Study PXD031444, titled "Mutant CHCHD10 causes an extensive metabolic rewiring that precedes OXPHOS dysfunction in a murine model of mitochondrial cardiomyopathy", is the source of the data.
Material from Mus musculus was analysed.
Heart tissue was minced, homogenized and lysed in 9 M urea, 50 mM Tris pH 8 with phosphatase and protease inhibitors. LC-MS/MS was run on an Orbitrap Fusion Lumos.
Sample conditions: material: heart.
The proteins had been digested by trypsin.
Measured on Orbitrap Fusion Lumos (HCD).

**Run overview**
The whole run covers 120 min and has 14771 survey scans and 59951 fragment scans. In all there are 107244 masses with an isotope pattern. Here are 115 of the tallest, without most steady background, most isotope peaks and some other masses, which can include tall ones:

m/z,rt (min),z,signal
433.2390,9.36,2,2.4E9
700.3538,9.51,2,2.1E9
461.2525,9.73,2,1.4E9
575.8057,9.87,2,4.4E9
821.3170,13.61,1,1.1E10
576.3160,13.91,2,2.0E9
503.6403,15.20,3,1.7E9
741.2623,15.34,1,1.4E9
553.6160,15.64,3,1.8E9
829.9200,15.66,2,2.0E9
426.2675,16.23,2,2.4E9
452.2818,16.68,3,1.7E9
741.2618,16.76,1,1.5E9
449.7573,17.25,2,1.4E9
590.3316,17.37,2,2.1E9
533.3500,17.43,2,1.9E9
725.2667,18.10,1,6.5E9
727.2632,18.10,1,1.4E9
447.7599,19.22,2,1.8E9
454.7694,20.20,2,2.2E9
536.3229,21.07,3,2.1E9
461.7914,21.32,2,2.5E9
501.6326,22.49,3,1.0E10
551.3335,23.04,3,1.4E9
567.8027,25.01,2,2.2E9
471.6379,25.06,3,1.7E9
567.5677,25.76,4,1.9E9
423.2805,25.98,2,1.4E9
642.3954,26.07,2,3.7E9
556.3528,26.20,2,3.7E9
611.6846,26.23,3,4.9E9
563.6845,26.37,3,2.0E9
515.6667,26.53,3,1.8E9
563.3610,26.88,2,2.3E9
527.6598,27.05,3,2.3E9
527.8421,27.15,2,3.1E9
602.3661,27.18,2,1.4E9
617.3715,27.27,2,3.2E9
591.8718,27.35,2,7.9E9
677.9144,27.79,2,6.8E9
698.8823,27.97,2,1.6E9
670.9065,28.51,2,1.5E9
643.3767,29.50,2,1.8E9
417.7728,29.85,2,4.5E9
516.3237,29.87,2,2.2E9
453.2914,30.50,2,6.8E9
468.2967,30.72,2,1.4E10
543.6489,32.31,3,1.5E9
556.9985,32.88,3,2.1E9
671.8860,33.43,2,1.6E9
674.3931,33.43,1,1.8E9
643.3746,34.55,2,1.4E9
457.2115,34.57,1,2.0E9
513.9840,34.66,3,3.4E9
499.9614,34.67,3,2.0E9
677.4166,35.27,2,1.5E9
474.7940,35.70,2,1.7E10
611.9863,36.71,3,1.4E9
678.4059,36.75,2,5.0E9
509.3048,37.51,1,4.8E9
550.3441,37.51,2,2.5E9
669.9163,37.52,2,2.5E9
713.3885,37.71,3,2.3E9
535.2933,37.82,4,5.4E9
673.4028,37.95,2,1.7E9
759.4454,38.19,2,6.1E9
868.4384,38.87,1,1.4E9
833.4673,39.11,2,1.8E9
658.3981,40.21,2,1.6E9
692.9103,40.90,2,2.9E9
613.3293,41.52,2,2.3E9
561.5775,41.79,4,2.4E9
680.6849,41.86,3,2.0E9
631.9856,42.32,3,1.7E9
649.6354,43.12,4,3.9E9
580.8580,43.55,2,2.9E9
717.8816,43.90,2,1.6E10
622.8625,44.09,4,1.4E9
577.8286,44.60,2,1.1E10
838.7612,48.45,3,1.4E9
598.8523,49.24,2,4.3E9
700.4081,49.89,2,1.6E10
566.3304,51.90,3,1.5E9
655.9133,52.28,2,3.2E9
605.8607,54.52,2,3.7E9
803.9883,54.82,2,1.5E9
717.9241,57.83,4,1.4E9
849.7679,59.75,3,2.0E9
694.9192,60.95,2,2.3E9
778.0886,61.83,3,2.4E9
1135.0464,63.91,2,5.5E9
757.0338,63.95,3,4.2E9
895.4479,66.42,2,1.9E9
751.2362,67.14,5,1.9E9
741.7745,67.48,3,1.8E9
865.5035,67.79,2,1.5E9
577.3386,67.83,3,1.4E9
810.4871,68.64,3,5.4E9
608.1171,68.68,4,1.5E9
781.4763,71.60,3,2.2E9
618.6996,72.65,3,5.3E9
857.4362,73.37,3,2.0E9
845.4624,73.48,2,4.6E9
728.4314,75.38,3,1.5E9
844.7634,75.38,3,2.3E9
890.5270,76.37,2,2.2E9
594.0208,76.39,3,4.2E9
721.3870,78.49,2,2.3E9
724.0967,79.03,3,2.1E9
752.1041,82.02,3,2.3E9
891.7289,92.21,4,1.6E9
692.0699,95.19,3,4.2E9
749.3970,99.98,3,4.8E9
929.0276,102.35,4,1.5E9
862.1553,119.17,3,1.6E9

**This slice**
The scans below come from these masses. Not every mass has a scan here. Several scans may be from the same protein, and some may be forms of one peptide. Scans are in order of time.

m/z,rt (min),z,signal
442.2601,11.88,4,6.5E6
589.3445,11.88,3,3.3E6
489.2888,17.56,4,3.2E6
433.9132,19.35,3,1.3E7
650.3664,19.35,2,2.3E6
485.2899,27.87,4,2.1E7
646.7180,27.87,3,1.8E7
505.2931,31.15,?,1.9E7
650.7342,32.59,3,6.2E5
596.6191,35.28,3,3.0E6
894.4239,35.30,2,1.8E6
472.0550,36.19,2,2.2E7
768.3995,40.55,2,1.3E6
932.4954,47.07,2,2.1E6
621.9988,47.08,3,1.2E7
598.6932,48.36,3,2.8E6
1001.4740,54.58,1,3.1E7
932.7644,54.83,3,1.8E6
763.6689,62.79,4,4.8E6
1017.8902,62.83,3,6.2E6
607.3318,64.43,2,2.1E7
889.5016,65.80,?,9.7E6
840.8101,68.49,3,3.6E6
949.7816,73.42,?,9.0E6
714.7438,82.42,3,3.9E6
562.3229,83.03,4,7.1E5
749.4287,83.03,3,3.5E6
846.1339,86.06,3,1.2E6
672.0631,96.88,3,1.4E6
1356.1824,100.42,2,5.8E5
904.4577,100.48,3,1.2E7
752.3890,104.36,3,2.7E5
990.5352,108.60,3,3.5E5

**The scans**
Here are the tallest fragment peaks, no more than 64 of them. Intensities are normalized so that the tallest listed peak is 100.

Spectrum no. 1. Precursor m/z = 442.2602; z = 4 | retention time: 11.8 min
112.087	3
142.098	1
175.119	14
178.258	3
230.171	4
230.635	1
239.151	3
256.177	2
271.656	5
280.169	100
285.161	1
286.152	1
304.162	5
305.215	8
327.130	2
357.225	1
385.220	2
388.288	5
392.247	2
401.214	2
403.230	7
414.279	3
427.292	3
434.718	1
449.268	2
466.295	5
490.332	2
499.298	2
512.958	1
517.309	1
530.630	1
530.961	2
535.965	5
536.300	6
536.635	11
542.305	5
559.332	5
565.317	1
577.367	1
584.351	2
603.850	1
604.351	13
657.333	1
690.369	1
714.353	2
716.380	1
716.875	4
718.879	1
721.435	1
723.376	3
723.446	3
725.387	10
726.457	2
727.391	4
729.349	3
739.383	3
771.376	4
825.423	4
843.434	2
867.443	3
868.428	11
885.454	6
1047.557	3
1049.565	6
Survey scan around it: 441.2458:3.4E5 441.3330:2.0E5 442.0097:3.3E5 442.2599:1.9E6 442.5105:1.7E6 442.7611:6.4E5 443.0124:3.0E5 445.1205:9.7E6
Likeliest peptide: [TMTpro]-SGK[TMTpro]PGGDVRER
Estimated confidence: high
Runners-up: nothing close
Protein: Succinyl-CoA:3-ketoacid coenzyme A transferase 1, mitochondrial (Oxct1, Q9D0K2)
What each peak is: 112.087 -> imm R-NH3; 175.119 -> y1; 230.635 -> y3²⁺; 256.177 -> internal-VR; 271.656 -> y4-NH3²⁺; 280.169 -> y4²⁺; 286.152 -> y2-H2O; 304.162 -> y2; 305.215 -> intact tag; 327.130 -> internal-PGGD; 385.220 -> internal-VRE; 392.247 -> b1; 434.718 -> y8-NH3²⁺; 449.268 -> b2; 490.332 -> internal-GK[TMTpro]; 542.305 -> y4-NH3; 559.332 -> y4; 604.351 -> b7²⁺; 657.333 -> y5-NH3; 714.353 -> y6-NH3; 771.376 -> y7-NH3; 867.443 -> y8-H2O; 868.428 -> y8-NH3; 885.454 -> y8

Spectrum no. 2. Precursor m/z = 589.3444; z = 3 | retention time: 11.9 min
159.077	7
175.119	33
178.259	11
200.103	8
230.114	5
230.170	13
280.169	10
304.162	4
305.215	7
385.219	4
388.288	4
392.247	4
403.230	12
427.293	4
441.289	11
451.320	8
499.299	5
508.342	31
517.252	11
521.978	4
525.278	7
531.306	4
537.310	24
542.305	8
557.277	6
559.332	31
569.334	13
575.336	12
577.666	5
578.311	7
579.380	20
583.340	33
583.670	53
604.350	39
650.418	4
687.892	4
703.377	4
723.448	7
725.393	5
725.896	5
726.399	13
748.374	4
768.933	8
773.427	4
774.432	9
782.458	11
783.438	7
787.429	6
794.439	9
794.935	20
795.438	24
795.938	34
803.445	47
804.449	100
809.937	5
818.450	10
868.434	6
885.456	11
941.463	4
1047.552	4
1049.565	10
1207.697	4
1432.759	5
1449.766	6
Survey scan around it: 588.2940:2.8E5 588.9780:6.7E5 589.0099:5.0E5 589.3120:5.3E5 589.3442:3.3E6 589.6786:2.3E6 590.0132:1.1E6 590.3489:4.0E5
Same neutral mass as scan 1, in a different charge state and at about the same time. The peaks in common include that scan's b1, b7²⁺, y1, y2, y4, y4²⁺ and y8.
Likeliest peptide: [TMTpro]-SGK[TMTpro]PGGDVRER
Estimated confidence: high
Runners-up: nothing close
Protein: Succinyl-CoA:3-ketoacid coenzyme A transferase 1, mitochondrial (Oxct1, Q9D0K2)
What each peak is: 175.119 -> y1; 280.169 -> y4²⁺; 304.162 -> y2; 305.215 -> intact tag; 385.219 -> internal-VRE; 392.247 -> b1; 441.289 -> b3²⁺; 542.305 -> y4-NH3; 559.332 -> y4; 583.340 -> precursor-H2O³⁺; 583.670 -> precursor-NH3³⁺; 604.350 -> b7²⁺; 687.892 -> y10²⁺; 868.434 -> y8-NH3; 885.456 -> y8; 1207.697 -> b7

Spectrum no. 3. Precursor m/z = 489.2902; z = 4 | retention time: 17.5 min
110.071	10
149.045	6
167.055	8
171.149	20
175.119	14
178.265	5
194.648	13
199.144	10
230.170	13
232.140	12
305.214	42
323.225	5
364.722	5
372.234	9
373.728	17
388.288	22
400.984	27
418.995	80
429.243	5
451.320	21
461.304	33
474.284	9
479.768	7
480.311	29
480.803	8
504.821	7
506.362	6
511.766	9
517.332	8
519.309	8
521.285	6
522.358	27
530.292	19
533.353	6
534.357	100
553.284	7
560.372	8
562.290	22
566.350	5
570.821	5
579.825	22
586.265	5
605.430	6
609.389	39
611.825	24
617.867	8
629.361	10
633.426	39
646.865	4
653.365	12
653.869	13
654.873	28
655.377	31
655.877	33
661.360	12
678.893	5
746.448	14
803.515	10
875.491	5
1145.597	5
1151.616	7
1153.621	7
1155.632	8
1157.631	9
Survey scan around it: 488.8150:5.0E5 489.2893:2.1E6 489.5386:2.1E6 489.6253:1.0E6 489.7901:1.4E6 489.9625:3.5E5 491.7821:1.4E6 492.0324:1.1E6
Likeliest peptide: TK[TMTpro]VVVTM[Oxidation]EHSAK[TMTpro]
Estimated confidence: high
Runners-up: nothing close
Protein: Succinyl-CoA:3-ketoacid coenzyme A transferase 1, mitochondrial (Oxct1, Q9D0K2)
What each peak is: 110.071 -> imm H; 305.214 -> intact tag; 364.722 -> y4-H2O²⁺; 373.728 -> y4²⁺; 429.243 -> y5-H2O²⁺; 451.320 -> y1; 479.768 -> y6-CH4SO²⁺; 506.362 -> a2; 511.766 -> y6²⁺; 517.332 -> b2-NH3; 522.358 -> y2; 530.292 -> y7-CH4SO²⁺; 534.357 -> b2; 553.284 -> y7-H2O²⁺; 562.290 -> y7²⁺; 579.825 -> y8-CH4SO²⁺; 605.430 -> a3; 609.389 -> y3; 611.825 -> y8²⁺; 629.361 -> y9-CH4SO²⁺; 633.426 -> b3; 661.360 -> y9²⁺; 746.448 -> y4; 875.491 -> y5

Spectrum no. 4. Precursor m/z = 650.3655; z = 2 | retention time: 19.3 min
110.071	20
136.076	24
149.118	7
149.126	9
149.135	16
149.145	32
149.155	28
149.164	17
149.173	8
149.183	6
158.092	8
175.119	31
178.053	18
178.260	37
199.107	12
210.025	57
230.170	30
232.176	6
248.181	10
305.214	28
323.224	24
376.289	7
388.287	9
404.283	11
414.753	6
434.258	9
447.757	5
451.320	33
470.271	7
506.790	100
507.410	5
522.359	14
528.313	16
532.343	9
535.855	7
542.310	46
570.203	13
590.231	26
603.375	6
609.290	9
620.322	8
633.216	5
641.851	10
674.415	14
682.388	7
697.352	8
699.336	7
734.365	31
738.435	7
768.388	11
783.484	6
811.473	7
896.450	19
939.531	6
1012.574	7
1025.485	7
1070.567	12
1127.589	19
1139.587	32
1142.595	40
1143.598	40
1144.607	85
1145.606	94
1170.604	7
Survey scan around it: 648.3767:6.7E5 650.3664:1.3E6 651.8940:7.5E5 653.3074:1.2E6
Likeliest peptide: [TMTpro]-VQAAHQWR
Estimated confidence: fairly high
Runners-up: nothing close
Protein: Voltage-dependent calcium channel subunit alpha-2/delta-1 (Cacna2d1, O08532)
What each peak is: 110.071 -> imm H; 158.092 -> y1-NH3; 175.119 -> y1; 305.214 -> intact tag; 376.289 -> a1; 404.283 -> b1; 470.271 -> b6²⁺; 532.343 -> b2; 603.375 -> b3; 609.290 -> y4-NH3; 641.851 -> precursor-NH3²⁺; 674.415 -> b4; 697.352 -> y5; 768.388 -> y6; 783.484 -> a5; 811.473 -> b5; 896.450 -> y7; 939.531 -> b6

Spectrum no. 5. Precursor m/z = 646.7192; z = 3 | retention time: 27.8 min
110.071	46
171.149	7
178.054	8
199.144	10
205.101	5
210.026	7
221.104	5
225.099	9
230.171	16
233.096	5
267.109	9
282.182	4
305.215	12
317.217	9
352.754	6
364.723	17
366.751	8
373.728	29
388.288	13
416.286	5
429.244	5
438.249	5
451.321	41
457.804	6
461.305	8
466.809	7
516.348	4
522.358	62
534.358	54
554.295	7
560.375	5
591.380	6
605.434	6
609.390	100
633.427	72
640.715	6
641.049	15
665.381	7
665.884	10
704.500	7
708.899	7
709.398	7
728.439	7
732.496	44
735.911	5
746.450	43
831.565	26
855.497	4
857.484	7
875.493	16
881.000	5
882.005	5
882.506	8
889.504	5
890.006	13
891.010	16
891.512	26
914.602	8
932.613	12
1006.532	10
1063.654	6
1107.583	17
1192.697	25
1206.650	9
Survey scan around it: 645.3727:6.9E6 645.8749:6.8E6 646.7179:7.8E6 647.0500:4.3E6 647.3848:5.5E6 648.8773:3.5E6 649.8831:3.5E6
Compared with scan 3, this peptide measures about 16.00 Da lighter. Shared peaks include that scan's b2, b3, y1, y2, y3, y4, y4²⁺ and y5. Moved by the same mass, divided by the ion's charge: that scan's y7²⁺ to 554.295.
Likeliest peptide: TK[TMTpro]VVVTMEHSAK[TMTpro]
Estimated confidence: high
Runners-up: nothing close
Protein: Succinyl-CoA:3-ketoacid coenzyme A transferase 1, mitochondrial (Oxct1, Q9D0K2)
What each peak is: 110.071 -> imm H; 171.149 -> internal-VV-CO; 199.144 -> internal-VV; 205.101 -> internal-TM-CO; 225.099 -> internal-HS; 233.096 -> internal-TM; 267.109 -> internal-EH; 305.215 -> intact tag; 317.217 -> b3²⁺; 364.723 -> y4-H2O²⁺; 366.751 -> b4²⁺; 373.728 -> y4²⁺; 416.286 -> b5²⁺; 429.244 -> y5-H2O²⁺; 438.249 -> y5²⁺; 451.321 -> y1; 457.804 -> b6-H2O²⁺; 466.809 -> b6²⁺; 516.348 -> b2-H2O; 522.358 -> y2; 534.358 -> b2; 554.295 -> y7²⁺; 591.380 -> y3-H2O; 605.434 -> a3; 609.390 -> y3; 633.427 -> b3; 640.715 -> precursor-H2O³⁺; 665.381 -> b9²⁺; 665.884 -> b9²⁺ iso1; 704.500 -> a4; 708.899 -> b10²⁺; 709.398 -> b10²⁺ iso1; 728.439 -> y4-H2O; 732.496 -> b4; 746.450 -> y4; 831.565 -> b5; 857.484 -> y5-H2O; 875.493 -> y5; 914.602 -> b6-H2O; 932.613 -> b6; 1006.532 -> y6; 1063.654 -> b7; 1107.583 -> y7; 1192.697 -> b8; 1206.650 -> y8

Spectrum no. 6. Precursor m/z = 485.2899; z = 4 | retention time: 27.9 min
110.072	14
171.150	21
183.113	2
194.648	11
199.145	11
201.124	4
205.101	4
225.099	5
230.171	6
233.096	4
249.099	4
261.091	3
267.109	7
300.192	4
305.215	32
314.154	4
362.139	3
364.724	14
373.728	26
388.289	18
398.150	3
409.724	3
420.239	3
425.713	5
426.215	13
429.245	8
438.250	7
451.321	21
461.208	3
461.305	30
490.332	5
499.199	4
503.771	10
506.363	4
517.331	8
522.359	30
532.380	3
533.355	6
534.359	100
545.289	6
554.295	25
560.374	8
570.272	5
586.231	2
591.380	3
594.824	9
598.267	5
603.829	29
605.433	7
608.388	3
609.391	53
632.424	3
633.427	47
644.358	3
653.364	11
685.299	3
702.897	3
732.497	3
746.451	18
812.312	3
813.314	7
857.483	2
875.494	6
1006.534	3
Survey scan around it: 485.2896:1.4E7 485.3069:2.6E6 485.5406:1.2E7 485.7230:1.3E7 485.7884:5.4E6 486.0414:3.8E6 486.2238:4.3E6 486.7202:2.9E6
Same neutral mass as scan 5, at another charge and at about the same time. Shared peaks include scan 5's y2, y3, y4, y4²⁺, y5, y5²⁺, y6 and y7²⁺.
Likeliest peptide: TK[TMTpro]VVVTMEHSAK[TMTpro]
Estimated confidence: high
Runners-up: nothing close
Protein: Succinyl-CoA:3-ketoacid coenzyme A transferase 1, mitochondrial (Oxct1, Q9D0K2)
What each peak is: 110.072 -> imm H; 171.150 -> internal-VV-CO; 183.113 -> internal-VT-H2O; 199.145 -> internal-VV; 201.124 -> internal-VT; 205.101 -> internal-TM-CO; 225.099 -> internal-HS; 233.096 -> internal-TM; 249.099 -> internal-EH-H2O; 261.091 -> internal-ME; 267.109 -> internal-EH; 300.192 -> internal-VVT; 305.215 -> intact tag; 362.139 -> internal-TME; 364.724 -> y4-H2O²⁺; 373.728 -> y4²⁺; 398.150 -> internal-MEH; 429.245 -> y5-H2O²⁺; 438.250 -> y5²⁺; 451.321 -> y1; 461.208 -> internal-VTME; 499.199 -> internal-TMEH; 503.771 -> y6²⁺; 506.363 -> a2; 517.331 -> b2-NH3; 522.359 -> y2; 532.380 -> internal-K[TMTpro]V; 534.359 -> b2; 545.289 -> y7-H2O²⁺; 554.295 -> y7²⁺; 591.380 -> y3-H2O; 594.824 -> y8-H2O²⁺; 603.829 -> y8²⁺; 605.433 -> a3; 609.391 -> y3; 633.427 -> b3; 644.358 -> y9-H2O²⁺; 653.364 -> y9²⁺; 702.897 -> y10²⁺; 732.497 -> b4; 746.451 -> y4; 857.483 -> y5-H2O; 875.494 -> y5; 1006.534 -> y6

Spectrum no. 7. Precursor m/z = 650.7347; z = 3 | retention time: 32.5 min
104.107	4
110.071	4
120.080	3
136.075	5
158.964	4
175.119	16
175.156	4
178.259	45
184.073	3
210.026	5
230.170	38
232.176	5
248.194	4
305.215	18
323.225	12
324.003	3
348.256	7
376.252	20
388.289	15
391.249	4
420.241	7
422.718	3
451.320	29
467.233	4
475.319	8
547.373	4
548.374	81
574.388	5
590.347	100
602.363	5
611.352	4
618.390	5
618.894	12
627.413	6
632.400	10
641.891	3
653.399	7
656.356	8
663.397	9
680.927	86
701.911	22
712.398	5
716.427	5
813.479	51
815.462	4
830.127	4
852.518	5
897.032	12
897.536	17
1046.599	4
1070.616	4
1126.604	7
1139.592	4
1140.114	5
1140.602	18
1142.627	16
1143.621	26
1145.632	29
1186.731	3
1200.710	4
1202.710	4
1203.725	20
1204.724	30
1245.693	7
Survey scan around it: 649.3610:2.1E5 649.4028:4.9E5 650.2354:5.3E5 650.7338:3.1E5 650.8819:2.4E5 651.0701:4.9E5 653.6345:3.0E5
Likeliest peptide: [TMTpro]-AVDPPK[TMTpro]ADPK[TMTpro]
Estimated confidence: high
Runners-up: nothing close
Protein: Neutral amino acid transporter B(0) (Slc1a5, P51912)
What each peak is: 305.215 -> intact tag; 348.256 -> a1; 376.252 -> b1; 451.320 -> y1; 475.319 -> b2; 548.374 -> y2; 590.347 -> b3; 627.413 -> internal-PPK[TMTpro]; 632.400 -> y6²⁺; 663.397 -> y3; 680.927 -> y7²⁺; 701.911 -> b8²⁺; 716.427 -> y4-H2O; 813.479 -> internal-PPK[TMTpro]AD

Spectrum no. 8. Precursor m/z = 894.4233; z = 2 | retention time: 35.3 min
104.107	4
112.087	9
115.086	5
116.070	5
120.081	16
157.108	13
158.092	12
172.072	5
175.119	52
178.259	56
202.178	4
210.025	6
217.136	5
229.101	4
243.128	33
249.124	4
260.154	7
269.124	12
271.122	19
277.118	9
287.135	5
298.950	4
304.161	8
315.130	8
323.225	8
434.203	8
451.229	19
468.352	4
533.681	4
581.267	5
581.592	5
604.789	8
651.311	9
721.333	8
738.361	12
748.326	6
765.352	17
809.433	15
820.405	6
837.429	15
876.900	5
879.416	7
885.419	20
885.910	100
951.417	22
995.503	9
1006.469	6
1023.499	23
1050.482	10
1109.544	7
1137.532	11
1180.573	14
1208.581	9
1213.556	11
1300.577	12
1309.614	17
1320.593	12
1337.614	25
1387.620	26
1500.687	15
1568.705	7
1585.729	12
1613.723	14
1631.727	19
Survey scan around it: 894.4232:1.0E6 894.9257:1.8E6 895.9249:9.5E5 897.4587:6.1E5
Likeliest peptide: RMISSYVGENAEFER
Estimated confidence: high
Runners-up: nothing close
Protein: Succinyl-CoA:3-ketoacid coenzyme A transferase 1, mitochondrial (Oxct1, Q9D0K2)
What each peak is: 112.087 -> imm R-NH3; 120.081 -> imm F; 157.108 -> y1-H2O; 158.092 -> y1-NH3; 175.119 -> y1; 249.124 -> internal-EF-CO; 260.154 -> a2; 271.122 -> b2-NH3; 277.118 -> internal-EF; 287.135 -> y2-NH3; 304.161 -> y2; 315.130 -> internal-ENA; 434.203 -> y3-NH3; 451.229 -> y3; 604.789 -> b11²⁺; 651.311 -> y5; 721.333 -> b6-NH3; 738.361 -> b6; 748.326 -> y6-NH3; 765.352 -> y6; 809.433 -> a7; 820.405 -> b7-NH3; 837.429 -> b7; 885.419 -> precursor-H2O²⁺; 885.910 -> precursor-NH3²⁺; 951.417 -> y8; 995.503 -> a9; 1006.469 -> b9-NH3; 1023.499 -> b9; 1050.482 -> y9; 1109.544 -> a10; 1137.532 -> b10; 1180.573 -> a11; 1208.581 -> b11; 1213.556 -> y10; 1300.577 -> y11; 1309.614 -> a12; 1320.593 -> b12-NH3; 1337.614 -> b12; 1387.620 -> y12; 1500.687 -> y13; 1585.729 -> a14; 1613.723 -> b14; 1631.727 -> y14

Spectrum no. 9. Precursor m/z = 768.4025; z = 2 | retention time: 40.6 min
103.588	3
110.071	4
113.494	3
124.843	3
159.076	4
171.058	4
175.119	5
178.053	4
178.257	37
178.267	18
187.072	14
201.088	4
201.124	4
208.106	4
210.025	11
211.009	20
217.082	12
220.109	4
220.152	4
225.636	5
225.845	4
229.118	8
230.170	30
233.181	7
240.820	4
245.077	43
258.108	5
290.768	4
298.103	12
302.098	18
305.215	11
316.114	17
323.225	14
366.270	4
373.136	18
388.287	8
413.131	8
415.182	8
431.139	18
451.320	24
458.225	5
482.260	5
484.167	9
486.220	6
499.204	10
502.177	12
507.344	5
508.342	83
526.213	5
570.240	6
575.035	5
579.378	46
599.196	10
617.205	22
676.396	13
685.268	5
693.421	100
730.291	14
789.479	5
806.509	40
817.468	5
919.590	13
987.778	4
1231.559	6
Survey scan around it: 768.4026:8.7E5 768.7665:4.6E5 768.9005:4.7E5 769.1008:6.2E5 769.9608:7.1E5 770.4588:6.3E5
Likeliest peptide: DEADADLINAGK[TMTpro]
Estimated confidence: high
Runners-up: nothing close
Protein: Succinyl-CoA:3-ketoacid coenzyme A transferase 1, mitochondrial (Oxct1, Q9D0K2)
What each peak is: 159.076 -> internal-AD-CO; 187.072 -> internal-AD; 201.088 -> internal-EA; 201.124 -> internal-DL-CO; 217.082 -> a2; 229.118 -> internal-DL; 245.077 -> b2; 258.108 -> internal-ADA; 298.103 -> b3-H2O; 302.098 -> internal-DAD; 305.215 -> intact tag; 316.114 -> b3; 373.136 -> internal-ADAD; 413.131 -> b4-H2O; 415.182 -> internal-DADL; 431.139 -> b4; 451.320 -> y1; 484.167 -> b5-H2O; 502.177 -> b5; 508.342 -> y2; 579.378 -> y3; 599.196 -> b6-H2O; 617.205 -> b6; 676.396 -> y4-NH3; 693.421 -> y4; 730.291 -> b7; 789.479 -> y5-NH3; 806.509 -> y5; 919.590 -> y6

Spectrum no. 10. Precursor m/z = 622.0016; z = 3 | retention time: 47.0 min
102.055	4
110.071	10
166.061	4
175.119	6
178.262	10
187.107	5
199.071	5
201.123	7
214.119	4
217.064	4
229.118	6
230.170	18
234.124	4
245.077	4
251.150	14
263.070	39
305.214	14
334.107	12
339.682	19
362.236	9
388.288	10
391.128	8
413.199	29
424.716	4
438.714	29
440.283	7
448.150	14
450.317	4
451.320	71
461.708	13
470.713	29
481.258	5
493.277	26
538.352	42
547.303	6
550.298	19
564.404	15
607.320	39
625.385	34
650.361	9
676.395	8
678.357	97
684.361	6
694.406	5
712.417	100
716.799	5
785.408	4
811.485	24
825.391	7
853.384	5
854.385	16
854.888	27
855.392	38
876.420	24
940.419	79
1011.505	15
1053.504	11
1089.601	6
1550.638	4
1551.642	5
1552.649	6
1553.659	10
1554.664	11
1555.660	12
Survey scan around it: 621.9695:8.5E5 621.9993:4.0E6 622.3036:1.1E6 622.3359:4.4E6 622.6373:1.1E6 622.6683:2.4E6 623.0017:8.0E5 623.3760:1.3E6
Likeliest peptide: [TMTpro]-GMGGAM[Oxidation]DLVSSSK[TMTpro]
Estimated confidence: high
Runners-up: nothing close
Protein: Succinyl-CoA:3-ketoacid coenzyme A transferase 1, mitochondrial (Oxct1, Q9D0K2)
What each peak is: 187.107 -> internal-VS; 201.123 -> internal-DL-CO; 229.118 -> internal-DL; 263.070 -> internal-M[Oxidation]D; 305.214 -> intact tag; 334.107 -> internal-AM[Oxidation]D; 362.236 -> b1; 391.128 -> internal-GAM[Oxidation]D; 451.320 -> y1; 493.277 -> b2; 538.352 -> y2; 550.298 -> b3; 607.320 -> b4; 625.385 -> y3; 650.361 -> a5; 678.357 -> b5; 694.406 -> y4-H2O; 712.417 -> y4; 811.485 -> y5; 825.391 -> b6; 876.420 -> b7-CH4SO; 940.419 -> b7; 1053.504 -> b8

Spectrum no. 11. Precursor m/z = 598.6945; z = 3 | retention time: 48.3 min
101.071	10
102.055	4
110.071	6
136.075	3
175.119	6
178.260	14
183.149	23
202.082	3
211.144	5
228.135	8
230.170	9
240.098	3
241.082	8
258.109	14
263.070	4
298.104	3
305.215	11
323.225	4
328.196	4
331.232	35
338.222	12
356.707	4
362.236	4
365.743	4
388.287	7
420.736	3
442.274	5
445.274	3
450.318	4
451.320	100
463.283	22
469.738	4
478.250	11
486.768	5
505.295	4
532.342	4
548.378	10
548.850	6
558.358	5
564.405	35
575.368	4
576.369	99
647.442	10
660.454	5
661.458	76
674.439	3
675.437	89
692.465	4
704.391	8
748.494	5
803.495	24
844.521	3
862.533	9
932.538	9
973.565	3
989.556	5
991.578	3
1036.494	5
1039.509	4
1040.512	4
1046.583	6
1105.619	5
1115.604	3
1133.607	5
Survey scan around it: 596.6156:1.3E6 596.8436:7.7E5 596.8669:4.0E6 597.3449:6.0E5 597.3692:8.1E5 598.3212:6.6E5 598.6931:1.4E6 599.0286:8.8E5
Likeliest peptide: [TMTpro]-GTLVQEGGSPIK[TMTpro]
Estimated confidence: high
Runners-up: nothing close
Protein: Succinyl-CoA:3-ketoacid coenzyme A transferase 1, mitochondrial (Oxct1, Q9D0K2)
What each peak is: 101.071 -> imm Q; 102.055 -> imm E; 183.149 -> internal-PI-CO; 202.082 -> internal-GGS; 211.144 -> internal-PI; 228.135 -> internal-VQ; 240.098 -> internal-QE-H2O; 258.109 -> internal-QE; 305.215 -> intact tag; 331.232 -> y3²⁺; 362.236 -> b1; 365.743 -> y4-H2O²⁺; 445.274 -> b2-H2O; 451.320 -> y1; 463.283 -> b2; 548.378 -> a3; 558.358 -> b3-H2O; 564.405 -> y2; 576.369 -> b3; 647.442 -> a4; 661.458 -> y3; 675.437 -> b4; 748.494 -> y4; 803.495 -> b5; 844.521 -> y6-H2O; 862.533 -> y6; 932.538 -> b6; 973.565 -> y7-H2O; 989.556 -> b7; 991.578 -> y7; 1046.583 -> b8; 1105.619 -> a9; 1115.604 -> b9-H2O; 1133.607 -> b9

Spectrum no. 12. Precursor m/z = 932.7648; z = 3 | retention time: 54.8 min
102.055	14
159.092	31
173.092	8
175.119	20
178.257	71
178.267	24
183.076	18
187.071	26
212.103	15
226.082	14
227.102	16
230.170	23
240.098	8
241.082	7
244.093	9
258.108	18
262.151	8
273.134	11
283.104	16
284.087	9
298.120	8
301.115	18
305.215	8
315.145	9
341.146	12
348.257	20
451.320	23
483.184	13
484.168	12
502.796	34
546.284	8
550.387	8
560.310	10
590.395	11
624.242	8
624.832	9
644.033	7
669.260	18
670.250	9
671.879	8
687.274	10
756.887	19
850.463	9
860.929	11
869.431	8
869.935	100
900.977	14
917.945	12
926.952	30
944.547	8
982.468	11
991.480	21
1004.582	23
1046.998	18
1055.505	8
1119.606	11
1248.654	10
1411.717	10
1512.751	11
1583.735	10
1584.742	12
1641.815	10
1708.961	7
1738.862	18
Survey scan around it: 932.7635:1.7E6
Likeliest peptide: EAGENWQENPETYEDSFYK[TMTpro]R
Estimated confidence: high
Runners-up: nothing close
Protein: Voltage-dependent calcium channel subunit alpha-2/delta-1 (Cacna2d1, O08532)
What each peak is: 102.055 -> a1; 159.092 -> imm W; 173.092 -> a2; 175.119 -> y1; 183.076 -> b2-H2O; 187.071 -> internal-GE; 212.103 -> internal-NP; 226.082 -> internal-EN-H2O; 227.102 -> internal-PE; 240.098 -> b3-H2O; 244.093 -> internal-EN; 258.108 -> b3; 283.104 -> internal-GEN-H2O; 301.115 -> internal-GEN; 305.215 -> intact tag; 315.145 -> internal-WQ; 341.146 -> internal-ENP; 483.184 -> b5-H2O; 484.168 -> b5-NH3; 502.796 -> y5²⁺; 560.310 -> y6²⁺; 590.395 -> y2-NH3; 624.832 -> y7²⁺; 669.260 -> b6-H2O; 670.250 -> b6-NH3; 687.274 -> b6; 756.887 -> y9²⁺; 860.929 -> y11-H2O²⁺; 869.935 -> y11²⁺; 917.945 -> y12-H2O²⁺; 926.952 -> y12²⁺; 982.468 -> y13-H2O²⁺; 991.480 -> y13²⁺; 1004.582 -> y5; 1046.998 -> y14-NH3²⁺; 1055.505 -> y14²⁺; 1119.606 -> y6; 1248.654 -> y7; 1411.717 -> y8; 1641.815 -> y10; 1738.862 -> y11

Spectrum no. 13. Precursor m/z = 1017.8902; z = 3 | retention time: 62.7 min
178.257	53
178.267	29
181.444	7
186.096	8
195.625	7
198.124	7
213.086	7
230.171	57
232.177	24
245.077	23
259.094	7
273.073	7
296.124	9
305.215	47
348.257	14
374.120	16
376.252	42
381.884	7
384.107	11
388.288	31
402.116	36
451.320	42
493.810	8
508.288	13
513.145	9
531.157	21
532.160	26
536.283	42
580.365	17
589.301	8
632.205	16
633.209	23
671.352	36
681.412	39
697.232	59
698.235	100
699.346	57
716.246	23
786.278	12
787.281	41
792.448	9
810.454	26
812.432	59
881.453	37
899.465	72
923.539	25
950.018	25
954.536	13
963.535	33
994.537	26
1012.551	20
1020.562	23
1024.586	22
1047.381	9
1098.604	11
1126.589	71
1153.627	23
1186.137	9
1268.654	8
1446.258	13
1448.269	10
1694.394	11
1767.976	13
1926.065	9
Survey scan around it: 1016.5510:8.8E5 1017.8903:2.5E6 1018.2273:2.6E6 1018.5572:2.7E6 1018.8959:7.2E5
Likeliest peptide: [TMTpro]-AC[Carbamidomethyl]YLSINPQK[TMTpro]DETLETEK[TMTpro]
Estimated confidence: high
Runners-up: nothing close
Protein: Alpha-centractin (Actr1a, P61164)
What each peak is: 245.077 -> internal-DE; 305.215 -> intact tag; 348.257 -> a1; 376.252 -> b1; 451.320 -> y1; 508.288 -> a2; 536.283 -> b2; 580.365 -> y2; 671.352 -> a3; 681.412 -> y3; 699.346 -> b3; 792.448 -> y4-H2O; 810.454 -> y4; 812.432 -> b4; 881.453 -> b5-H2O; 899.465 -> b5; 923.539 -> y5; 950.018 -> b11²⁺; 954.536 -> y11-H2O²⁺; 963.535 -> y11²⁺; 994.537 -> b6-H2O; 1012.551 -> b6; 1020.562 -> y12²⁺; 1024.586 -> y6; 1126.589 -> b7; 1153.627 -> y7; 1186.137 -> b15²⁺; 1268.654 -> y8; 1926.065 -> y11

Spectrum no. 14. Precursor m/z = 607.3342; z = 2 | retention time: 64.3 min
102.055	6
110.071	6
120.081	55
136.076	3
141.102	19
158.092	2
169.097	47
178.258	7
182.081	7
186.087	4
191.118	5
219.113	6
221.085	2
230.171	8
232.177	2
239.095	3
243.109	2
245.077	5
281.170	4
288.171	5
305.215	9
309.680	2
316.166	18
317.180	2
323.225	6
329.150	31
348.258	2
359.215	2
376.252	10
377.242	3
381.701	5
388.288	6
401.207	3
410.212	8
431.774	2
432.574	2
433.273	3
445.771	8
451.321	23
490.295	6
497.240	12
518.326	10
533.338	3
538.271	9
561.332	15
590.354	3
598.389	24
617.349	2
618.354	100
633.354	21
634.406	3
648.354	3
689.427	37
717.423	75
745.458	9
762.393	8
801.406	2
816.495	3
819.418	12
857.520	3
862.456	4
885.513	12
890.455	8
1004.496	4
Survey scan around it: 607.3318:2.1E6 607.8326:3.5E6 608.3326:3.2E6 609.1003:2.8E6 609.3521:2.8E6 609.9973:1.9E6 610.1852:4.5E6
Likeliest peptide: [TMTpro]-AGGAGVPAFY
Estimated confidence: high
Runners-up: nothing close
Protein: Succinyl-CoA:3-ketoacid coenzyme A transferase 1, mitochondrial (Oxct1, Q9D0K2)
What each peak is: 120.081 -> imm F; 136.076 -> imm Y; 141.102 -> internal-PA-CO; 169.097 -> internal-PA; 182.081 -> y1; 186.087 -> internal-GGA; 191.118 -> internal-AF-CO; 219.113 -> internal-AF; 243.109 -> internal-GGAG; 305.215 -> intact tag; 316.166 -> internal-PAF; 329.150 -> y2; 348.258 -> a1; 376.252 -> b1; 433.273 -> b2; 490.295 -> b3; 497.240 -> y4; 533.338 -> a4; 561.332 -> b4; 590.354 -> a5; 618.354 -> b5; 689.427 -> a6; 717.423 -> b6; 857.520 -> a8; 885.513 -> b8

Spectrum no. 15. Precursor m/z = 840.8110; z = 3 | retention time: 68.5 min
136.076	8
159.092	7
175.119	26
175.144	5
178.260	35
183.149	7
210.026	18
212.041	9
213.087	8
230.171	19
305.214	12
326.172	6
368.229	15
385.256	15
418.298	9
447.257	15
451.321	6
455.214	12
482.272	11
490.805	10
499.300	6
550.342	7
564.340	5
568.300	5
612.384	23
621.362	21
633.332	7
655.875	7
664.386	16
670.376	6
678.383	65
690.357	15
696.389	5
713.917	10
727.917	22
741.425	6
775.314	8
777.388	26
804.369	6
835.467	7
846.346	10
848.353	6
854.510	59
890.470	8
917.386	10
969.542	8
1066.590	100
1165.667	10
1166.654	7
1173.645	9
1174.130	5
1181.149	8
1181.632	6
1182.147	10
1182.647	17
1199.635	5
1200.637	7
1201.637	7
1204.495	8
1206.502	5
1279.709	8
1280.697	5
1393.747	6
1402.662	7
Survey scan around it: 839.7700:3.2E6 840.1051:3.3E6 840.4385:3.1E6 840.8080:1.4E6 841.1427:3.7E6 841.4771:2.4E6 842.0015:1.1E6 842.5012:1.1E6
Likeliest peptide: [TMTpro]-K[TMTpro]ENFNNVPDLELNPIR
Estimated confidence: high
Runners-up: nothing close
Protein: Calcineurin B homologous protein 3 (Tesc, Q9JKL5)
What each peak is: 175.119 -> y1; 213.087 -> internal-PD; 305.214 -> intact tag; 326.172 -> internal-PDL; 368.229 -> y3-NH3; 385.256 -> y3; 455.214 -> internal-PDLE; 482.272 -> y4-NH3; 490.805 -> b3²⁺; 499.300 -> y4; 564.340 -> b4²⁺; 568.300 -> internal-PDLEL; 612.384 -> y5; 621.362 -> b5²⁺; 678.383 -> b6²⁺; 727.917 -> b7²⁺; 741.425 -> y6; 854.510 -> y7; 969.542 -> y8; 1066.590 -> y9; 1165.667 -> y10; 1173.645 -> b15²⁺; 1279.709 -> y11; 1393.747 -> y12

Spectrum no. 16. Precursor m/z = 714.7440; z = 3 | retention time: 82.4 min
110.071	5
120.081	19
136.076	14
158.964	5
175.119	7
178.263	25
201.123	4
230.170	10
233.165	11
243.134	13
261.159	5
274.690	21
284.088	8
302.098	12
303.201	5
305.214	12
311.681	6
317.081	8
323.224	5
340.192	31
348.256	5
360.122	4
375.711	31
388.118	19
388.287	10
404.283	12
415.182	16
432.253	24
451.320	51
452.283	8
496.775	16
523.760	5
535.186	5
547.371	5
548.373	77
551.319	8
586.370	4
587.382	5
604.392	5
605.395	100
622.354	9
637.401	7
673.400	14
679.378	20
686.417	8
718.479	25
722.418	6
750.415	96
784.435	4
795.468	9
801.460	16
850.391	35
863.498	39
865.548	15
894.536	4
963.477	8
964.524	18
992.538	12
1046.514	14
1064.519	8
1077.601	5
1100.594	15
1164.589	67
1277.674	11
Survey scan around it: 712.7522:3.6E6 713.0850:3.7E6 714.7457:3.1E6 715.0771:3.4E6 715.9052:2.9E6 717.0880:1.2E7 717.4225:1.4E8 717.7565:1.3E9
Likeliest peptide: [TMTpro]-VM[Oxidation]AGALEGDIFIGPK[TMTpro]
Estimated confidence: medium
Runners-up: [TMTpro]-VM[Oxidation]AGALEGDLFIGPK[TMTpro] (very low)
I/L variants: identical fragment masses.
Protein: Alpha-centractin (Actr1a, P61164) (or a close relative)
What each peak is for the first candidate: 120.081 -> imm F; 233.165 -> internal-IF-CO; 243.134 -> internal-LE; 261.159 -> internal-IF; 274.690 -> y2²⁺; 284.088 -> internal-EGD-H2O; 302.098 -> internal-EGD; 303.201 -> y3²⁺; 305.214 -> intact tag; 404.283 -> b1; 415.182 -> internal-LEGD; 451.320 -> y1; 548.373 -> y2; 551.319 -> b2; 587.382 -> y3-H2O; 605.395 -> y3; 622.354 -> b3; 679.378 -> b4; 686.417 -> b5-CH4SO; 718.479 -> y4; 722.418 -> a5; 750.415 -> b5; 863.498 -> b6; 865.548 -> y5; 992.538 -> b7; 1100.594 -> b9-CH4SO; 1164.589 -> b9; 1277.674 -> b10

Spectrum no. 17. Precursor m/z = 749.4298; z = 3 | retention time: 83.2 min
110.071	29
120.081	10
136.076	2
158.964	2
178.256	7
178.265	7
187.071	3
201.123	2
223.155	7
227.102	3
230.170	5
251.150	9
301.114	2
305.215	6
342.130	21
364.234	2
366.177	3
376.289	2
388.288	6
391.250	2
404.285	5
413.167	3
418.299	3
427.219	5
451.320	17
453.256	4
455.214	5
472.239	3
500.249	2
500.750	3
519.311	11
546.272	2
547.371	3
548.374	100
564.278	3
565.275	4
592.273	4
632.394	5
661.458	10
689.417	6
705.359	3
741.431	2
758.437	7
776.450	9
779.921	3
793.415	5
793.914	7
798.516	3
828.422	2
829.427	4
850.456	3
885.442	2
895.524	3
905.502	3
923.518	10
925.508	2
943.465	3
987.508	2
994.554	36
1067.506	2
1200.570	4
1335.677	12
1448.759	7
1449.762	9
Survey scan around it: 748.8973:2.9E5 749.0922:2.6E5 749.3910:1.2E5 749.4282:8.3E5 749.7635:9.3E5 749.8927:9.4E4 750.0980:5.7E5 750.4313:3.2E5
Likeliest peptide: [TMTpro]-VDIGSFAPEDIHIPK[TMTpro]
Estimated confidence: high
Runners-up: nothing close
Protein: Succinyl-CoA:3-ketoacid coenzyme A transferase 1, mitochondrial (Oxct1, Q9D0K2)
What each peak is: 110.071 -> imm H; 120.081 -> imm F; 223.155 -> internal-IH-CO; 227.102 -> internal-PE; 251.150 -> internal-IH; 305.215 -> intact tag; 342.130 -> internal-PED; 364.234 -> internal-IHI; 366.177 -> internal-DIH; 376.289 -> a1; 391.250 -> y4-NH3²⁺; 404.285 -> b1; 413.167 -> internal-APED; 451.320 -> y1; 455.214 -> internal-PEDI; 519.311 -> b2; 548.374 -> y2; 592.273 -> internal-PEDIH; 632.394 -> b3; 661.458 -> y3; 689.417 -> b4; 705.359 -> internal-PEDIHI; 758.437 -> b5-H2O; 776.450 -> b5; 793.415 -> b12²⁺; 793.914 -> b12²⁺ iso1; 798.516 -> y4; 895.524 -> a6; 905.502 -> b6-H2O; 923.518 -> b6; 994.554 -> b7; 1335.677 -> b10; 1448.759 -> b11; 1449.762 -> b11 iso1

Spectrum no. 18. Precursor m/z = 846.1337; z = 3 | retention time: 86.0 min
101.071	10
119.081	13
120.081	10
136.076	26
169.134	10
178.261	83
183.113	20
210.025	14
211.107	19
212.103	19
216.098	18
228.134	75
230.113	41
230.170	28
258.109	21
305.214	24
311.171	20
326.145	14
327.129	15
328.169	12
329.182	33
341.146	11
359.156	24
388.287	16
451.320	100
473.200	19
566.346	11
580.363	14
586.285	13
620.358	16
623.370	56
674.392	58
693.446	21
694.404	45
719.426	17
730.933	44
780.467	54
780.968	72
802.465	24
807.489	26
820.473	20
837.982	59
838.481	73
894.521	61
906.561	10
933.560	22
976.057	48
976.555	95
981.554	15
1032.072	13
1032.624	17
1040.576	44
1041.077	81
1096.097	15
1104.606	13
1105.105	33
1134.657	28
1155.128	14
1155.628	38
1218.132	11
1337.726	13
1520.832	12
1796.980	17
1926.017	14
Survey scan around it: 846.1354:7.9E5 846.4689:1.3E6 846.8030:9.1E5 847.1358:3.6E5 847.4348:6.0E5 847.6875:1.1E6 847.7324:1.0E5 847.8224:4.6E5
Likeliest peptide: INTQEYLDVLGRPMVLAGDK[TMTpro]
Estimated confidence: high
Runners-up: nothing close
Protein: Voltage-dependent calcium channel subunit alpha-2/delta-1 (Cacna2d1, O08532)
What each peak is: 101.071 -> imm Q; 136.076 -> imm Y; 211.107 -> b2-NH3; 212.103 -> internal-TQ-H2O; 216.098 -> internal-NT; 228.134 -> b2; 230.113 -> internal-TQ; 258.109 -> internal-QE; 305.214 -> intact tag; 311.171 -> b3-H2O; 328.169 -> internal-PMV; 329.182 -> b3; 341.146 -> internal-TQE-H2O; 359.156 -> internal-TQE; 451.320 -> y1; 473.200 -> internal-NTQE; 566.346 -> y2; 586.285 -> b5; 623.370 -> y3; 674.392 -> y10²⁺; 694.404 -> y4; 730.933 -> y11²⁺; 780.467 -> y12²⁺; 780.968 -> y12²⁺ iso1; 807.489 -> y5; 837.982 -> y13²⁺; 838.481 -> y13²⁺ iso1; 894.521 -> y14²⁺; 906.561 -> y6; 976.057 -> y15²⁺; 976.555 -> y15²⁺ iso1; 1032.072 -> y16-NH3²⁺; 1040.576 -> y16²⁺; 1041.077 -> y16²⁺ iso1; 1096.097 -> y17-NH3²⁺; 1104.606 -> y17²⁺; 1105.105 -> y17²⁺ iso1; 1134.657 -> y8; 1155.128 -> y18²⁺; 1155.628 -> y18²⁺ iso1

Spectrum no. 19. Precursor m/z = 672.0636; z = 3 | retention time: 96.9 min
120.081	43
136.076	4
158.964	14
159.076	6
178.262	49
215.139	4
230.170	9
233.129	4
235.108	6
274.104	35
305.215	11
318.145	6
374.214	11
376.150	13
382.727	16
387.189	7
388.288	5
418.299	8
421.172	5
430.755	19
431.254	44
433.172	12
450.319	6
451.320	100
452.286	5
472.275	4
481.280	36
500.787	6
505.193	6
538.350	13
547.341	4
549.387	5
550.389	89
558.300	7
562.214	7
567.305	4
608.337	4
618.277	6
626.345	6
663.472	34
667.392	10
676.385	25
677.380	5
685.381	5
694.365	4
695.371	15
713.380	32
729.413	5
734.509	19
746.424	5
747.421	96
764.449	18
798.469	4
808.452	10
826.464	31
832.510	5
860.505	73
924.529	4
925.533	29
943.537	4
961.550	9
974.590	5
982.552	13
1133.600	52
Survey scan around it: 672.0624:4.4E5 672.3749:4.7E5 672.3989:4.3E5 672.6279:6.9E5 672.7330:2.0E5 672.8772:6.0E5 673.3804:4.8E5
Likeliest peptide: [TMTpro]-LEEAITGDFALVK[TMTpro]
Estimated confidence: high
Runners-up: nothing close
Protein: Succinyl-CoA:3-ketoacid coenzyme A transferase 1, mitochondrial (Oxct1, Q9D0K2)
What each peak is: 120.081 -> imm F; 159.076 -> internal-TG; 215.139 -> internal-IT; 274.104 -> internal-TGD; 305.215 -> intact tag; 387.189 -> internal-ITGD; 418.299 -> b1; 421.172 -> internal-TGDF; 451.320 -> y1; 547.341 -> b2; 550.389 -> y2; 663.472 -> y3; 676.385 -> b3; 729.413 -> b4-H2O; 734.509 -> y4; 747.421 -> b4; 832.510 -> a5; 860.505 -> b5; 943.537 -> b6-H2O; 961.550 -> b6; 1133.600 -> b8

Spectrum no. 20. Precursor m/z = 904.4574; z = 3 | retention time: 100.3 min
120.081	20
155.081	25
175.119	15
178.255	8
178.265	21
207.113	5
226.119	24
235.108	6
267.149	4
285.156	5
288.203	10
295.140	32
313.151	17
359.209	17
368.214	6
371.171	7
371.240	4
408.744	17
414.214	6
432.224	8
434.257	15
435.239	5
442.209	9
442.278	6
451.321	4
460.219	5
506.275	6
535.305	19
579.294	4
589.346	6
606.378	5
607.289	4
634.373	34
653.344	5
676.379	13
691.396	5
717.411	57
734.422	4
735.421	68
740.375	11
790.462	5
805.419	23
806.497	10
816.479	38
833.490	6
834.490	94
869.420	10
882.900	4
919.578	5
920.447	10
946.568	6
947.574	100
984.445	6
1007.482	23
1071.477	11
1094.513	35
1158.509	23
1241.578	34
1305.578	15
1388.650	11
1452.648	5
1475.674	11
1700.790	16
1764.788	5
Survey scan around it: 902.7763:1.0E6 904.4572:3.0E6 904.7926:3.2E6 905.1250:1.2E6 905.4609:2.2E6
Likeliest peptide: [TMTpro]-ETVTVLPGASFFSSDESFAM[Oxidation]IR
Estimated confidence: high
Runners-up: nothing close
Protein: Succinyl-CoA:3-ketoacid coenzyme A transferase 1, mitochondrial (Oxct1, Q9D0K2)
What each peak is: 120.081 -> imm F; 155.081 -> internal-PG; 175.119 -> y1; 207.113 -> internal-SF-CO; 226.119 -> internal-PGA; 235.108 -> internal-SF; 288.203 -> y2; 313.151 -> internal-PGAS; 371.240 -> y3-CH4SO; 434.257 -> b1; 435.239 -> y3; 442.278 -> y4-CH4SO; 460.219 -> internal-PGASF; 506.275 -> y4; 535.305 -> b2; 589.346 -> y5-CH4SO; 606.378 -> a3; 607.289 -> internal-PGASFF; 634.373 -> b3; 653.344 -> y5; 676.379 -> y6-CH4SO; 717.411 -> b4-H2O; 735.421 -> b4; 740.375 -> y6; 805.419 -> y7-CH4SO; 806.497 -> a5; 816.479 -> b5-H2O; 834.490 -> b5; 869.420 -> y7; 882.900 -> y16²⁺; 919.578 -> a6; 920.447 -> y8-CH4SO; 947.574 -> b6; 984.445 -> y8; 1007.482 -> y9-CH4SO; 1071.477 -> y9; 1094.513 -> y10-CH4SO; 1158.509 -> y10; 1241.578 -> y11-CH4SO; 1305.578 -> y11; 1388.650 -> y12-CH4SO; 1452.648 -> y12; 1475.674 -> y13-CH4SO; 1700.790 -> y16-CH4SO; 1764.788 -> y16

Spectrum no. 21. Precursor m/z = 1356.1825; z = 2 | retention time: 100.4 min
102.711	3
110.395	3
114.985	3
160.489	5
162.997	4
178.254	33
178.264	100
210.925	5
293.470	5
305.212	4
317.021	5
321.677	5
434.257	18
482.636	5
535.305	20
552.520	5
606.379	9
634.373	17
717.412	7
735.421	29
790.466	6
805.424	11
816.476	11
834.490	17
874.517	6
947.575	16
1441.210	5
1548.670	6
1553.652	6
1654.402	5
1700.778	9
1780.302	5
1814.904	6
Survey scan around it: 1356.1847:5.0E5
The same neutral mass as scan 20, in a different charge state and at about the same time. The peaks in common include scan 20's b1, b2, b3, b4, b5 and b6.
Likeliest peptide: [TMTpro]-ETVTVLPGASFFSSDESFAM[Oxidation]IR
Estimated confidence: fairly high
Runners-up: nothing close
Protein: Succinyl-CoA:3-ketoacid coenzyme A transferase 1, mitochondrial (Oxct1, Q9D0K2)
What each peak is: 305.212 -> intact tag; 434.257 -> b1; 535.305 -> b2; 606.379 -> a3; 634.373 -> b3; 717.412 -> b4-H2O; 735.421 -> b4; 805.424 -> y7-CH4SO; 816.476 -> b5-H2O; 834.490 -> b5; 947.575 -> b6

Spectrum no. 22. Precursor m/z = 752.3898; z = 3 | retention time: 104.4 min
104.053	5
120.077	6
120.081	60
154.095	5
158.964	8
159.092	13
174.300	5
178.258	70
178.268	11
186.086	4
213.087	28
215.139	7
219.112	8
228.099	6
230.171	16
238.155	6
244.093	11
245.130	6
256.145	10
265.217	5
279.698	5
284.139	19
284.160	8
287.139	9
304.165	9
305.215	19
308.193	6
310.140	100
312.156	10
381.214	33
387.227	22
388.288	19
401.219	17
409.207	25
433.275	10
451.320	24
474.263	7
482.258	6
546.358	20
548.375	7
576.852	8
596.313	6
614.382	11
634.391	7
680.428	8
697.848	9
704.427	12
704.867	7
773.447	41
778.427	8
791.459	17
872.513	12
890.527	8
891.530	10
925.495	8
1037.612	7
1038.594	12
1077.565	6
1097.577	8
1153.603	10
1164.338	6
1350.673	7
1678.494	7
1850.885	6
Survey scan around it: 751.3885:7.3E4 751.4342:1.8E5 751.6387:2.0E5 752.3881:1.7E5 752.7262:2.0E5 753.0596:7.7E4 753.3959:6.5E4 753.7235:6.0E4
Likeliest peptide: [TMTpro]-GALSASVFSEGQTLDSPWV
Estimated confidence: fairly high
Runners-up: nothing close
Protein: Methylthioribose-1-phosphate isomerase (Mri1, Q9CQT1)
What each peak is: 120.081 -> imm F; 159.092 -> imm W; 304.165 -> y2; 305.215 -> intact tag; 401.219 -> y3; 433.275 -> b2; 546.358 -> b3; 704.427 -> b5; 773.447 -> b6-H2O; 791.459 -> b6; 872.513 -> b7-H2O; 890.527 -> b7

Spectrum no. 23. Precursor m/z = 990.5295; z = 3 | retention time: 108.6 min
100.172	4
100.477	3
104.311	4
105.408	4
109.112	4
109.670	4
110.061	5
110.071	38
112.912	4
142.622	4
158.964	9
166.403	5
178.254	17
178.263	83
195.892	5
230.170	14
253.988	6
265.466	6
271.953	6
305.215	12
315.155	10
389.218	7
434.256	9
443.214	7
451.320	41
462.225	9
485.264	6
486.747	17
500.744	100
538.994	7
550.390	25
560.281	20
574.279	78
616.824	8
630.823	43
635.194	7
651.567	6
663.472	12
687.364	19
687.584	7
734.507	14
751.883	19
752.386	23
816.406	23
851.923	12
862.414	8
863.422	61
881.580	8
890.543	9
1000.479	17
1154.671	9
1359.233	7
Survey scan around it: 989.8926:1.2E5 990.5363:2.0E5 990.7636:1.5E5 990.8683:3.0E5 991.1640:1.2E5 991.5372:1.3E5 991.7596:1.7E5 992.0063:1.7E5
Likeliest peptide: [TMTpro]-EFNGQ[Ammonia-loss]HFILEEAITGDFALVK[TMTpro]
Estimated confidence: very low
Runners-up: nothing close
Protein: Succinyl-CoA:3-ketoacid coenzyme A transferase 1, mitochondrial (Oxct1, Q9D0K2), if the peptide is right
What each peak is: 110.071 -> imm H; 305.215 -> intact tag; 434.256 -> b1; 443.214 -> internal-LEEA; 451.320 -> y1; 485.264 -> internal-ILEE; 500.744 -> b6²⁺; 550.390 -> y2; 574.279 -> b7²⁺; 630.823 -> b8²⁺; 663.472 -> y3; 687.364 -> b9²⁺; 734.507 -> y4; 751.883 -> b10²⁺; 752.386 -> b4; 816.406 -> b11²⁺; 851.923 -> b12²⁺; 863.422 -> b5; 881.580 -> y5; 1000.479 -> b6; 1154.671 -> y8

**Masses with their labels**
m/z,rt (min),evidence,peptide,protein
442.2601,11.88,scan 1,[TMTpro]-SGK[TMTpro]PGGDVRER,Oxct1
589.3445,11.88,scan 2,[TMTpro]-SGK[TMTpro]PGGDVRER,Oxct1
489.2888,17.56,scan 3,TK[TMTpro]VVVTM[Oxidation]EHSAK[TMTpro],Oxct1
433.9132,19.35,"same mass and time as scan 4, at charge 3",[TMTpro]-VQAAHQWR,Cacna2d1
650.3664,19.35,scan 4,[TMTpro]-VQAAHQWR,Cacna2d1
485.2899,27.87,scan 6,TK[TMTpro]VVVTMEHSAK[TMTpro],Oxct1
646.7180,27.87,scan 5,TK[TMTpro]VVVTMEHSAK[TMTpro],Oxct1
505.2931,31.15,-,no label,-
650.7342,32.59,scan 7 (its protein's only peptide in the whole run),[TMTpro]-AVDPPK[TMTpro]ADPK[TMTpro],Slc1a5 (rests on one peptide)
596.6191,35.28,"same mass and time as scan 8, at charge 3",RMISSYVGENAEFER,Oxct1
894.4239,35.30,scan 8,RMISSYVGENAEFER,Oxct1
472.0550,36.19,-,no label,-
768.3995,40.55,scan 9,DEADADLINAGK[TMTpro],Oxct1
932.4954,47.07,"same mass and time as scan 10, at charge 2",[TMTpro]-GMGGAM[Oxidation]DLVSSSK[TMTpro],Oxct1
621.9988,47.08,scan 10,[TMTpro]-GMGGAM[Oxidation]DLVSSSK[TMTpro],Oxct1
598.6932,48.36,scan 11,[TMTpro]-GTLVQEGGSPIK[TMTpro],Oxct1
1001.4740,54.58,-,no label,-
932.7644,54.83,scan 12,EAGENWQENPETYEDSFYK[TMTpro]R,Cacna2d1
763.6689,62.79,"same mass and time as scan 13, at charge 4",[TMTpro]-AC[Carbamidomethyl]YLSINPQK[TMTpro]DETLETEK[TMTpro],Actr1a
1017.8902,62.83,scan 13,[TMTpro]-AC[Carbamidomethyl]YLSINPQK[TMTpro]DETLETEK[TMTpro],Actr1a
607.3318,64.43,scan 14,[TMTpro]-AGGAGVPAFY,Oxct1
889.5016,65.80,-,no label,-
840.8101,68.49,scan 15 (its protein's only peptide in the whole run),[TMTpro]-K[TMTpro]ENFNNVPDLELNPIR,Tesc (rests on one peptide)
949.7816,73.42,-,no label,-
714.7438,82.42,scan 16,[TMTpro]-VM[Oxidation]AGALEGDIFIGPK[TMTpro] (I or L uncertain),Actr1a (or a close relative)
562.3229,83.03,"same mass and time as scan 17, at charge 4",[TMTpro]-VDIGSFAPEDIHIPK[TMTpro],Oxct1
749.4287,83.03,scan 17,[TMTpro]-VDIGSFAPEDIHIPK[TMTpro],Oxct1
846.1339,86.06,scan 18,INTQEYLDVLGRPMVLAGDK[TMTpro],Cacna2d1
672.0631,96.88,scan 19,[TMTpro]-LEEAITGDFALVK[TMTpro],Oxct1
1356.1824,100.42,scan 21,[TMTpro]-ETVTVLPGASFFSSDESFAM[Oxidation]IR,Oxct1
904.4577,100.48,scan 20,[TMTpro]-ETVTVLPGASFFSSDESFAM[Oxidation]IR,Oxct1
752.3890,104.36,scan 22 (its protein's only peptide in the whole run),[TMTpro]-GALSASVFSEGQTLDSPWV,Mri1 (rests on one peptide)
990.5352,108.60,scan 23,[TMTpro]-EFNGQ[Ammonia-loss]HFILEEAITGDFALVK[TMTpro] (only a guess),"Oxct1, if the peptide is right"

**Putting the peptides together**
- Scans 1, 2, 3, 5, 6, 8, 9, 10, 11, 14, 17, 19, 20 and 21: 10 peptides of Succinyl-CoA:3-ketoacid coenzyme A transferase 1, mitochondrial (Oxct1, Q9D0K2). These scans cover residues 110-124, 147-156, 162-173, 199-211, 249-263, 294-304, 357-390 and 422-446 of its 520 residues. Scan 23 may belong here too.
- Scans 4, 12 and 18: 3 peptides of Voltage-dependent calcium channel subunit alpha-2/delta-1 (Cacna2d1, O08532). These scans cover residues 107-114, 421-440 and 747-766 of its 1103 residues.
- Scans 13 and 16: 2 peptides of Alpha-centractin (Actr1a, P61164). These scans cover residues 47-61 and 221-238 of its 376 residues. 1 of the peptides could also come from a close relative.